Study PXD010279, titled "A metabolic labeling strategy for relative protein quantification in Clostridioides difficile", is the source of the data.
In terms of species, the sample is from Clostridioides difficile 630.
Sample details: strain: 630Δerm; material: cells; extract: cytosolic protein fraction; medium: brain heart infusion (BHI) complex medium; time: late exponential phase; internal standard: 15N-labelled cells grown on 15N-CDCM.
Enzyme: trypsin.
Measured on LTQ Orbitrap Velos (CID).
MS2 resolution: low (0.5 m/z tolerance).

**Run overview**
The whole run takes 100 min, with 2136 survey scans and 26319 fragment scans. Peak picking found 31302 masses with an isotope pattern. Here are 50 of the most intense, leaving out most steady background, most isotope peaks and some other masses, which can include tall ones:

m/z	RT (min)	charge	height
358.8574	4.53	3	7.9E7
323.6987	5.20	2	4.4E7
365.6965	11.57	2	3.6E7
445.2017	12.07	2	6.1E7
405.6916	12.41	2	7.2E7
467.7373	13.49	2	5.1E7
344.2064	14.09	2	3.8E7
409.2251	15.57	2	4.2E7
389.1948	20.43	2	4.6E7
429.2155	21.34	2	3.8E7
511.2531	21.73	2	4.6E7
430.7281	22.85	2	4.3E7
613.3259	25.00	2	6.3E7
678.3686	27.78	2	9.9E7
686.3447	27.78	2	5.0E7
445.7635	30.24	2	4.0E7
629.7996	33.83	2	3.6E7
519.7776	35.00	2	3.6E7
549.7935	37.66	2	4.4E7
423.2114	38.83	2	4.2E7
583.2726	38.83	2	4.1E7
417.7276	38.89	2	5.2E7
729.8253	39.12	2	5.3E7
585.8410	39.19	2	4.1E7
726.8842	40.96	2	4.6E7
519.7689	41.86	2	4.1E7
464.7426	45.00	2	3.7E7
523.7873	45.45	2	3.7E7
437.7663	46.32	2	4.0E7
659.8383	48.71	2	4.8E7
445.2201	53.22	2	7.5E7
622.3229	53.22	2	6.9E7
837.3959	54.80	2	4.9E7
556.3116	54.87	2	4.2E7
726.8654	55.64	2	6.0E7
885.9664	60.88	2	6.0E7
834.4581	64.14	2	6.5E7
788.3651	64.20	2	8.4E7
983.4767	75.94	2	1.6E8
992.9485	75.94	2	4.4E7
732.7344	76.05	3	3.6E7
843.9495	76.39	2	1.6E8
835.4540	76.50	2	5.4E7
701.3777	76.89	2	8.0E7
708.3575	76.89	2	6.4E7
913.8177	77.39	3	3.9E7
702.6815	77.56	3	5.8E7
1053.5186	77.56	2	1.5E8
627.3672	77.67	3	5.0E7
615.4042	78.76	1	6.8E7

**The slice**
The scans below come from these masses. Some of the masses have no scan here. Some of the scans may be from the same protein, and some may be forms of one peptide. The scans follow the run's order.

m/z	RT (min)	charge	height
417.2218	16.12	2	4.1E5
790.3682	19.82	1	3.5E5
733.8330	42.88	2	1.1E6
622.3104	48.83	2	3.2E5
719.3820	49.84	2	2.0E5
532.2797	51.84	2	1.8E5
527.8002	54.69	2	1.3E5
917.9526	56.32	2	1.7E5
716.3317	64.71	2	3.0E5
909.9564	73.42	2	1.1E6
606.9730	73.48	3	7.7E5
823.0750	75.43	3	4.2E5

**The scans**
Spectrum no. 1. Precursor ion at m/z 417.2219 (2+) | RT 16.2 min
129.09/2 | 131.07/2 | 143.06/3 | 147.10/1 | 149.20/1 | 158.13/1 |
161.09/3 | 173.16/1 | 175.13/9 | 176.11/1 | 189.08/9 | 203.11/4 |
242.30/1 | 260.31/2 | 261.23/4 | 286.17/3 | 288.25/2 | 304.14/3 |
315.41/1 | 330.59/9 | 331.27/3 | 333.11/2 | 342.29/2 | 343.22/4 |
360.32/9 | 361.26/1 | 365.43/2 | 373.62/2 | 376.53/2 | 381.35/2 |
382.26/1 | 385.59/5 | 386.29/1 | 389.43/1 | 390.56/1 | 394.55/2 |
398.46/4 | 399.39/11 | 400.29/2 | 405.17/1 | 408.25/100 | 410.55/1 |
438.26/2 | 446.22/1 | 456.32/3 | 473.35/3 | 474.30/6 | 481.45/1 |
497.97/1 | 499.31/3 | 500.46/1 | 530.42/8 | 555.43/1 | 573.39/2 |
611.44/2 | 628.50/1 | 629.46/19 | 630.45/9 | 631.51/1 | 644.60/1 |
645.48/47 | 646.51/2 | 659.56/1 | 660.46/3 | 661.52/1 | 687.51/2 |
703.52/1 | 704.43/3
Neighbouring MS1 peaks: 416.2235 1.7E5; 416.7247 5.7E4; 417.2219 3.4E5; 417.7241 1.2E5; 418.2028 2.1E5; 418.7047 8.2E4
Putative IDs: {"STDGIVNK": "very strong, 99%"}
From: D-isomer specific 2-hydroxyacid dehydrogenase (CD630_33100, Q180F5)
Peaks accounted for:
- 161.09: a2
- 189.08: b2
- 261.23: y2
- 286.17: b3-H2O
- 304.14: b3
- 360.32: y3
- 408.25: precursor-H2O²⁺
- 473.35: y4
- 474.30: b5
- 530.42: y5
- 573.39: b6
- 645.48: y6
- 646.51: y6 iso1

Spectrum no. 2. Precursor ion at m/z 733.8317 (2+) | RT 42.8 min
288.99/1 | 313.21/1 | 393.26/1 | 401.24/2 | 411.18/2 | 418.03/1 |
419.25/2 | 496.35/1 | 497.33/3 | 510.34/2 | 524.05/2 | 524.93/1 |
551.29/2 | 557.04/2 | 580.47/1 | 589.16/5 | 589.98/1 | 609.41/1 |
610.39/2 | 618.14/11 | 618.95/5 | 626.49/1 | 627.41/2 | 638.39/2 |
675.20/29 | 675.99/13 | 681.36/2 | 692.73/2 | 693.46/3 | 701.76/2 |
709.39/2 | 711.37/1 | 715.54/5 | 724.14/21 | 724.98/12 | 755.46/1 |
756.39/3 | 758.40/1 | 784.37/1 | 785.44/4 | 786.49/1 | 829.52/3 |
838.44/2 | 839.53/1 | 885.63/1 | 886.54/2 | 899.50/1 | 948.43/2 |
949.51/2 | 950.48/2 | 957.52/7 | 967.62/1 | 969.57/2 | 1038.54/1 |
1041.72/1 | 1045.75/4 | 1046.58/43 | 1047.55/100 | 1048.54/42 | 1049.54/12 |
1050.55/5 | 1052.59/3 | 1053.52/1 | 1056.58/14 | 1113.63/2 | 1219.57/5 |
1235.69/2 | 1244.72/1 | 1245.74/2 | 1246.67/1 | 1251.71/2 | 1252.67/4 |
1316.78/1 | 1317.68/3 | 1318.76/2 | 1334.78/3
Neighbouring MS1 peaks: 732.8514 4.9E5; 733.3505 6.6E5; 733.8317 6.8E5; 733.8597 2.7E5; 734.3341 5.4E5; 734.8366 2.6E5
Putative IDs: {"VLTGEEEAQVYDN": "strong, 90%"}
From: Probable butyrate kinase (buk, Q18CK3)
Peaks accounted for:
- 411.18: y3
- 510.34: y4
- 829.52: b8
- 957.52: b9
- 1056.58: b10
- 1219.57: b11
- 1317.68: b12-NH3
- 1318.76: b12-NH3 iso1
- 1334.78: b12

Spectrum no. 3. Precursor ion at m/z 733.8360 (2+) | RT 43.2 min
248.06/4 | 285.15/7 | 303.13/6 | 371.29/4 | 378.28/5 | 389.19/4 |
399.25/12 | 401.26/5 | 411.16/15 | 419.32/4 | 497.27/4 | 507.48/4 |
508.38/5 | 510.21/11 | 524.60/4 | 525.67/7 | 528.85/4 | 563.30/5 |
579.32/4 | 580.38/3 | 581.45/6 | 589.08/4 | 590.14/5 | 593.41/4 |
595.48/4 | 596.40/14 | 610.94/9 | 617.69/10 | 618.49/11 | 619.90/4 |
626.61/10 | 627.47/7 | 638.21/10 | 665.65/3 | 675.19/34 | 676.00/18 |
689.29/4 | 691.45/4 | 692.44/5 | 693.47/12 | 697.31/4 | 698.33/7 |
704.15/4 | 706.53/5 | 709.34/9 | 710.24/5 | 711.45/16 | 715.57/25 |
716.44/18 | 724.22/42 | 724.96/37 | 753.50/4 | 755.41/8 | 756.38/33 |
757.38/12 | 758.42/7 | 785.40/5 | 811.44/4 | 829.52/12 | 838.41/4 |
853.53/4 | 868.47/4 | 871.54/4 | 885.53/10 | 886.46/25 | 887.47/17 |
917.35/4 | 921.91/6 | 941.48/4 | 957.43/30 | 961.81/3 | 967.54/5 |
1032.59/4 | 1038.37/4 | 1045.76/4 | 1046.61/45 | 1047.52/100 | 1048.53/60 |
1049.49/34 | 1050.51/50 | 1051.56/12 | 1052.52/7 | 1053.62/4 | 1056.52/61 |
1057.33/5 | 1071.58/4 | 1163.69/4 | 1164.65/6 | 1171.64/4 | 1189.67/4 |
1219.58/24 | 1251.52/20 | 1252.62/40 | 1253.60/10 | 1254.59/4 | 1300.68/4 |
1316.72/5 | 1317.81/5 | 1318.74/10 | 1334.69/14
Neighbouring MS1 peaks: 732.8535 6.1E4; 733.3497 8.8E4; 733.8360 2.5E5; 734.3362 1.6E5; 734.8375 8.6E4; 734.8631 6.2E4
The same precursor as scan 2 and at about the same time. The peaks in common include scan 2's b8, b9, b10, b11, b12, y3 and y4.
Putative IDs: {"VLTGEEEAQVYDN": "very strong, 99%"}
From: Probable butyrate kinase (buk, Q18CK3)
Peaks accounted for:
- 248.06: y2
- 371.29: b4
- 411.16: y3
- 510.21: y4
- 638.21: y5
- 709.34: y6
- 710.24: y6 iso1
- 724.96: precursor-H2O²⁺
- 811.44: b8-H2O
- 829.52: b8
- 838.41: y7
- 957.43: b9
- 967.54: y8
- 1056.52: b10
- 1057.33: b10 iso1
- 1219.58: b11
- 1334.69: b12

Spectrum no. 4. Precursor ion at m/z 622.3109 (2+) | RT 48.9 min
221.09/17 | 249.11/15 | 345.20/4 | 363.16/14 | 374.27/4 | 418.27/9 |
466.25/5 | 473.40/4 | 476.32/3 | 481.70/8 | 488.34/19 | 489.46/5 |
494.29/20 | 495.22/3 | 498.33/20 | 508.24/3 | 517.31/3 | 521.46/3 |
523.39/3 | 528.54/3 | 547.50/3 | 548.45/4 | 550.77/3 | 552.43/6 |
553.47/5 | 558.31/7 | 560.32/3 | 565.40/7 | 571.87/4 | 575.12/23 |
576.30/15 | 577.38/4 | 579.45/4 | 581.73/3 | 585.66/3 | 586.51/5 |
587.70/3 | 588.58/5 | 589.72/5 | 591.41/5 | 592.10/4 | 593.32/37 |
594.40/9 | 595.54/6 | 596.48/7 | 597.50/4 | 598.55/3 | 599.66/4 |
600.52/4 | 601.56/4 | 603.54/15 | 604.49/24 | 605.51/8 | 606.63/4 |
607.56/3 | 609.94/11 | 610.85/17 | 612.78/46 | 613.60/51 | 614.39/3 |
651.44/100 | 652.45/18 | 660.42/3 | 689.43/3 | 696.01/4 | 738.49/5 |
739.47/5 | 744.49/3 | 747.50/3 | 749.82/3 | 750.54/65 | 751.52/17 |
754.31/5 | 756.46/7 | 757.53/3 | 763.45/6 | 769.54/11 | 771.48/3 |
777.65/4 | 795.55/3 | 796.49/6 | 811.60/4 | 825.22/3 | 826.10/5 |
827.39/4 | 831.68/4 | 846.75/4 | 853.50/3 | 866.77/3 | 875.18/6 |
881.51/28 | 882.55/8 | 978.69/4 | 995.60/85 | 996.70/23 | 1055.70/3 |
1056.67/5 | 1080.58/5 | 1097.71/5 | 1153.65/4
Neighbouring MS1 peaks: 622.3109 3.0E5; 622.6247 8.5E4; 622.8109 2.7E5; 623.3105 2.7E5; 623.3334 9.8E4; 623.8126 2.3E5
Putative IDs: {"TFNMVYNNLK": "very strong, 99%"}
From: D-isomer specific 2-hydroxyacid dehydrogenase (CD630_33100, Q180F5)
Peaks accounted for:
- 221.09: a2
- 249.11: b2
- 345.20: b3-H2O
- 363.16: b3
- 374.27: y3
- 466.25: a4
- 476.32: b4-H2O
- 488.34: y4
- 489.46: y4 iso1
- 494.29: b4
- 495.22: b4 iso1
- 498.33: y8²⁺
- 593.32: b5
- 594.40: b5 iso1
- 613.60: precursor-H2O²⁺
- 651.44: y5
- 652.45: y5 iso1
- 750.54: y6
- 751.52: y6 iso1
- 756.46: b6
- 757.53: b6 iso1
- 853.50: b7-NH3
- 881.51: y7
- 882.55: y7 iso1
- 995.60: y8
- 996.70: y8 iso1
- 1080.58: b9-NH3
- 1097.71: b9

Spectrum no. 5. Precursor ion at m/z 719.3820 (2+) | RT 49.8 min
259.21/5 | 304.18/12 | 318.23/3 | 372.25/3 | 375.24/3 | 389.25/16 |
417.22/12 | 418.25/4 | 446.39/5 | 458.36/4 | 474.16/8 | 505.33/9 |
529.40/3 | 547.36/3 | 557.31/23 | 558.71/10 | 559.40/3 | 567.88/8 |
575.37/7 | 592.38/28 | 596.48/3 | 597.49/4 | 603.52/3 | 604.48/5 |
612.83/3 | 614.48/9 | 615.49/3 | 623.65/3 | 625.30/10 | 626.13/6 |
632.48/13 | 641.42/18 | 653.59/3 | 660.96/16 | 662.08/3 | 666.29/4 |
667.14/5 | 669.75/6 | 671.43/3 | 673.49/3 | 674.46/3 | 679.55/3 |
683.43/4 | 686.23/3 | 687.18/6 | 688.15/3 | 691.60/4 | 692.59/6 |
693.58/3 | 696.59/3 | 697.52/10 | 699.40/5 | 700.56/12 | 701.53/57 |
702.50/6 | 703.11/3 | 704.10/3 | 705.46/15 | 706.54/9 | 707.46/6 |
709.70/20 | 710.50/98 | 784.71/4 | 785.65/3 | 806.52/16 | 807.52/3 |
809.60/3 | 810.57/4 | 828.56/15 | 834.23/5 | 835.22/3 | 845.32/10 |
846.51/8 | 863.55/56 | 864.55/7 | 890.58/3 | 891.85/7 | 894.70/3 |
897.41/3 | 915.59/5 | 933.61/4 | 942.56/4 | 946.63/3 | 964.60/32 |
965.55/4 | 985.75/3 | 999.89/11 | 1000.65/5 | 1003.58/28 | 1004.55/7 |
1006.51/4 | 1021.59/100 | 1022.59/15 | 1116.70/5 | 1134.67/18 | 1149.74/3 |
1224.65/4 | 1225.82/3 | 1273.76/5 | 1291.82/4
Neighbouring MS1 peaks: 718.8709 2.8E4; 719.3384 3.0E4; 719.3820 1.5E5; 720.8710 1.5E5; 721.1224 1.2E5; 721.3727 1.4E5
Putative IDs: {"VGFLGTGTISSEAAK": "very strong, 99%"}
From: D-isomer specific 2-hydroxyacid dehydrogenase (CD630_33100, Q180F5)
Peaks accounted for:
- 304.18: b3
- 389.25: a4
- 417.22: b4
- 446.39: a5
- 505.33: y5
- 547.36: a6
- 557.31: b6-H2O
- 567.88: y12²⁺
- 592.38: y6
- 614.48: b7-H2O
- 615.49: b7-H2O iso1
- 632.48: b7
- 641.42: y13²⁺
- 660.96: y14-H2O²⁺
- 705.46: y7
- 710.50: precursor-H2O²⁺
- 806.52: y8
- 807.52: y8 iso1
- 828.56: b9-H2O
- 863.55: y9
- 864.55: y9 iso1
- 915.59: b10-H2O
- 933.61: b10
- 946.63: y10-H2O
- 964.60: y10
- 965.55: y10 iso1
- 1003.58: y11-H2O
- 1021.59: y11
- 1022.59: y11 iso1
- 1116.70: y12-H2O
- 1134.67: y12
- 1149.74: b12
- 1273.76: b14-H2O
- 1291.82: b14

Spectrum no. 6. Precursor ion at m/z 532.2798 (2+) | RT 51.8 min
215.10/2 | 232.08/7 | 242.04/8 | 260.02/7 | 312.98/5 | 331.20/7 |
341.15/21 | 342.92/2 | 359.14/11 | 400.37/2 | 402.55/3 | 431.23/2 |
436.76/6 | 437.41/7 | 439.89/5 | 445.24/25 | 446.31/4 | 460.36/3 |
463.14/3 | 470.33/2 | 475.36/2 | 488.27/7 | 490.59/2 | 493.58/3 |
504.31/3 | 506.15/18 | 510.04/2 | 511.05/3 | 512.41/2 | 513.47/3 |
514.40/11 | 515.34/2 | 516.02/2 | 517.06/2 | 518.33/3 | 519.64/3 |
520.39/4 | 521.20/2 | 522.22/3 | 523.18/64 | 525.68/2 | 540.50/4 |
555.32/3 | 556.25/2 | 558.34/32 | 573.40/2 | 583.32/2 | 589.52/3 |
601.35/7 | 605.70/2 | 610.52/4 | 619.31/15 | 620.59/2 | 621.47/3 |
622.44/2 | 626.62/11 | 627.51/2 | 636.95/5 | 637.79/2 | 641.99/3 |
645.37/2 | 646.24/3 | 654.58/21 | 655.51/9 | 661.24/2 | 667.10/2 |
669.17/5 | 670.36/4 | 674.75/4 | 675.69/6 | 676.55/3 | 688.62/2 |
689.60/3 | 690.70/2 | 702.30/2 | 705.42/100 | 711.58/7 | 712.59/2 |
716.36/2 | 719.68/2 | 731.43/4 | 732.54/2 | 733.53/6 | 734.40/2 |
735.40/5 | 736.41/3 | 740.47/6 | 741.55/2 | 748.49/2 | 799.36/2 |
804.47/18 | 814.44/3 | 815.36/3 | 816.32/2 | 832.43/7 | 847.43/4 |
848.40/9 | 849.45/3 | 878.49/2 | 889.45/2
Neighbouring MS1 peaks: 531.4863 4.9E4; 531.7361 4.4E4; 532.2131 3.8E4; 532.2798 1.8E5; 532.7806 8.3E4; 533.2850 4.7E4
Putative IDs: {"DGSVFINVGR": "very strong, 99%"}
From: D-isomer specific 2-hydroxyacid dehydrogenase (CD630_33100, Q180F5)
Peaks accounted for:
- 242.04: b3-H2O
- 260.02: b3
- 341.15: b4-H2O
- 359.14: b4
- 445.24: y4
- 488.27: b5-H2O
- 506.15: b5
- 523.18: precursor-H2O²⁺
- 558.34: y5
- 601.35: b6-H2O
- 619.31: b6
- 705.42: y6
- 804.47: y7
- 814.44: b8-H2O
- 815.36: b8-NH3
- 816.32: b8-NH3 iso1
- 832.43: b8
- 889.45: b9

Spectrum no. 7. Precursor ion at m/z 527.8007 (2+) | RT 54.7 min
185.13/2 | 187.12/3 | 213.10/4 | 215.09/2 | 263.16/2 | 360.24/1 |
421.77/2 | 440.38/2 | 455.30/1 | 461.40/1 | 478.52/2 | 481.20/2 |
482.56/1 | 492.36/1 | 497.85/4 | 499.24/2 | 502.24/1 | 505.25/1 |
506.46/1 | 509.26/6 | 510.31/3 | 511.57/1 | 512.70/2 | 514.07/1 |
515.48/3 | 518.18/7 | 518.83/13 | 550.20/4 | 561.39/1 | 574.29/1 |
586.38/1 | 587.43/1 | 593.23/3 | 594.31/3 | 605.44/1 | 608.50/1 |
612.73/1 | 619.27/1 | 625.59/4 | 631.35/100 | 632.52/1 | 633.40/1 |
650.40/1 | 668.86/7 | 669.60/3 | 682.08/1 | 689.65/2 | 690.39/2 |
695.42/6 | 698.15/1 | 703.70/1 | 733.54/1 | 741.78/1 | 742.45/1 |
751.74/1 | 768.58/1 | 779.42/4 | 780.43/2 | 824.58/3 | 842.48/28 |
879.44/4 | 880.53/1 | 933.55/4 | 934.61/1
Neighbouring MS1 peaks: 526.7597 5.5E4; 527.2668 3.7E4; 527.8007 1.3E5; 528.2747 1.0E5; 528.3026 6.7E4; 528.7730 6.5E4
Putative IDs: {"VLFTINYGK": "moderate, 75%", "another sequence or form": "very weak, 25%"}
From: D-isomer specific 2-hydroxyacid dehydrogenase (CD630_33100, Q180F5), if the peptide is right
Peaks accounted for:
- 185.13: a2
- 187.12: y2-NH3
- 213.10: b2
- 421.77: y7²⁺
- 481.20: y4
- 518.83: precursor-H2O²⁺
- 695.42: y6
- 842.48: y7

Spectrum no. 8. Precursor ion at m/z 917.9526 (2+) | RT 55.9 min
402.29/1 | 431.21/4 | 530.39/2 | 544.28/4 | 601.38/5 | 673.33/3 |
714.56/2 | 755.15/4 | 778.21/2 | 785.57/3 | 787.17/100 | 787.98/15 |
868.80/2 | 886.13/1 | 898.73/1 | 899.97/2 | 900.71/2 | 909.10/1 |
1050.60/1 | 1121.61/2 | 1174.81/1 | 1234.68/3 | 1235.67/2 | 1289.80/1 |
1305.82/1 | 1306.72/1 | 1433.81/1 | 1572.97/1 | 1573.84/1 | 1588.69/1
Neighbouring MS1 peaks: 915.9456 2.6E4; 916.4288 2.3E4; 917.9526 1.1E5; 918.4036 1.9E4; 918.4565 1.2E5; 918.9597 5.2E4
Putative IDs: {"VYPGEDEM(+15.99)IALAQGGLR": "very strong, 99%"}
From: Probable butyrate kinase (buk, Q18CK3)
Peaks accounted for:
- 530.39: y5
- 601.38: y6
- 714.56: y7
- 785.57: y8
- 787.17: y15²⁺
- 868.80: y16²⁺
- 1050.60: b9
- 1121.61: b10
- 1234.68: b11
- 1235.67: b11 iso1
- 1305.82: b12
- 1306.72: b12 iso1
- 1433.81: b13

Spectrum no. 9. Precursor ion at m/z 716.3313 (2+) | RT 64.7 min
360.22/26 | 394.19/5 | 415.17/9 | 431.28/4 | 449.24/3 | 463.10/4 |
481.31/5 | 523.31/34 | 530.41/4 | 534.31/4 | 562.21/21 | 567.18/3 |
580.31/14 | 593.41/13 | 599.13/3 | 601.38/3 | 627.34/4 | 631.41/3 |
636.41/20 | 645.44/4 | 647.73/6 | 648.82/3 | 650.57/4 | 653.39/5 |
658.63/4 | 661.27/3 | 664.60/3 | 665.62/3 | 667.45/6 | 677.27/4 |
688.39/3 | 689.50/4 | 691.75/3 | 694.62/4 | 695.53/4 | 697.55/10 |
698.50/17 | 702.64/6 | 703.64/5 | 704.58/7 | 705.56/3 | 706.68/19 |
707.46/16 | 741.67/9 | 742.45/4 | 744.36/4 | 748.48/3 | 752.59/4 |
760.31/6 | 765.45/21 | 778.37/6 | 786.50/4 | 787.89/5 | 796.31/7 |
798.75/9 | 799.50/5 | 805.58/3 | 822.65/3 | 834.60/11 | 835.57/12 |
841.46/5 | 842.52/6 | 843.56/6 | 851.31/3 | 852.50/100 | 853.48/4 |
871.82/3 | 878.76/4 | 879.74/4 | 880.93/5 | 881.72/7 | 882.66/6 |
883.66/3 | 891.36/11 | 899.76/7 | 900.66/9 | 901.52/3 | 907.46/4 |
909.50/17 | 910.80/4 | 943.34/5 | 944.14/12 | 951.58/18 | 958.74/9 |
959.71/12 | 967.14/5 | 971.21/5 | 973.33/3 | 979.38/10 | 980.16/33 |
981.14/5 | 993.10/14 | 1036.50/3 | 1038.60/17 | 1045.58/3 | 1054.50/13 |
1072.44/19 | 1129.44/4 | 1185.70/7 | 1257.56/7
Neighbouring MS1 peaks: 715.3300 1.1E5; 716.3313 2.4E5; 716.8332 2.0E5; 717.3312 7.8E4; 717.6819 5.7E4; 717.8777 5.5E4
Putative IDs: {"MDFSVSELYGQR": "very strong, 99%"}
From: D-isomer specific 2-hydroxyacid dehydrogenase (CD630_33100, Q180F5)
Peaks accounted for:
- 360.22: y3
- 394.19: b3
- 481.31: b4
- 523.31: y4
- 562.21: b5-H2O
- 580.31: b5
- 593.41: y10²⁺
- 636.41: y5
- 667.45: b6
- 765.45: y6
- 778.37: b7-H2O
- 796.31: b7
- 852.50: y7
- 853.48: y7 iso1
- 891.36: b8-H2O
- 909.50: b8
- 951.58: y8
- 1038.60: y9
- 1054.50: b9-H2O
- 1072.44: b9
- 1185.70: y10
- 1257.56: b11

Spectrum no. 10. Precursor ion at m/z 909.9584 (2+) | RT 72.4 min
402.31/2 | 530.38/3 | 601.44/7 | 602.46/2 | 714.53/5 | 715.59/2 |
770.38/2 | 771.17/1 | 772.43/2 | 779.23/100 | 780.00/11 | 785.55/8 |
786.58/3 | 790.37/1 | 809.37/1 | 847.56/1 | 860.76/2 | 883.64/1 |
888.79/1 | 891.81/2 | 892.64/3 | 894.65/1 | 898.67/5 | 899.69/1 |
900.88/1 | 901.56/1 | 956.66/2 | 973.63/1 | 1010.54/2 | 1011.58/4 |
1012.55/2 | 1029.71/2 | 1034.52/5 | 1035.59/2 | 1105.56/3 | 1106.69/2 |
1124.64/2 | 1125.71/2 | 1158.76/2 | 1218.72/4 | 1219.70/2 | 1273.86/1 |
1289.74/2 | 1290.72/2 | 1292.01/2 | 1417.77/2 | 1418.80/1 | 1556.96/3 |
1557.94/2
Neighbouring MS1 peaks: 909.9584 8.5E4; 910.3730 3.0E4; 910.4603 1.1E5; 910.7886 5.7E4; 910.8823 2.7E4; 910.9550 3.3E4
Relative to scan 8, the neutral mass is about 15.99 Da lighter. The peaks in common include scan 8's y5, y6, y7 and y8. Shifted by that mass: that scan's b9 to 1034.52, b10 to 1105.56, b11 to 1218.72, b12 to 1289.74, b13 to 1417.77.
Putative IDs: {"VYPGEDEMIALAQGGLR": "very strong, 99%"}
From: Probable butyrate kinase (buk, Q18CK3)
Peaks accounted for:
- 402.31: y4
- 530.38: y5
- 601.44: y6
- 602.46: y6 iso1
- 714.53: y7
- 715.59: y7 iso1
- 779.23: y15²⁺
- 785.55: y8
- 786.58: y8 iso1
- 898.67: y9
- 899.69: y9 iso1
- 1011.58: y10-H2O
- 1012.55: y10-H2O iso1
- 1029.71: y10
- 1034.52: b9
- 1035.59: b9 iso1
- 1105.56: b10
- 1106.69: b10 iso1
- 1218.72: b11
- 1219.70: b11 iso1
- 1289.74: b12
- 1290.72: b12 iso1
- 1417.77: b13
- 1418.80: b13 iso1
- 1556.96: y15
- 1557.94: y15 iso1

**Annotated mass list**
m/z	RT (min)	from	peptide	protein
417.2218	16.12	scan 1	STDGIVNK	D-isomer specific 2-hydroxyacid dehydrogenase (Q180F5)
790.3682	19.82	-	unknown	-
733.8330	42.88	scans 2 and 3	VLTGEEEAQVYDN	buk
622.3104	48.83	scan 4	TFNMVYNNLK	D-isomer specific 2-hydroxyacid dehydrogenase (Q180F5)
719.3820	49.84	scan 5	VGFLGTGTISSEAAK	D-isomer specific 2-hydroxyacid dehydrogenase (Q180F5)
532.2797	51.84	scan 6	DGSVFINVGR	D-isomer specific 2-hydroxyacid dehydrogenase (Q180F5)
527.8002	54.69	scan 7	VLFTINYGK (uncertain)	D-isomer specific 2-hydroxyacid dehydrogenase (Q180F5), if the peptide is right
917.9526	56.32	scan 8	VYPGEDEM(+15.99)IALAQGGLR	buk
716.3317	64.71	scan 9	MDFSVSELYGQR	D-isomer specific 2-hydroxyacid dehydrogenase (Q180F5)
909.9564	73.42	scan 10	VYPGEDEMIALAQGGLR	buk
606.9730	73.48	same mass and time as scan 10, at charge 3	VYPGEDEMIALAQGGLR	buk
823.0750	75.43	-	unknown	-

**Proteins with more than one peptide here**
- Scans 1, 4, 5, 6 and 9: 5 peptides of D-isomer specific 2-hydroxyacid dehydrogenase (CD630_33100, Q180F5). These scans cover residues 126-152, 202-209, 217-226 and 284-293 of its 312 residues. Scan 7 may belong here too.
- Scans 2, 3, 8 and 10: 2 peptides of Probable butyrate kinase (buk, Q18CK3). These scans cover residues 330-359 of its 359 residues.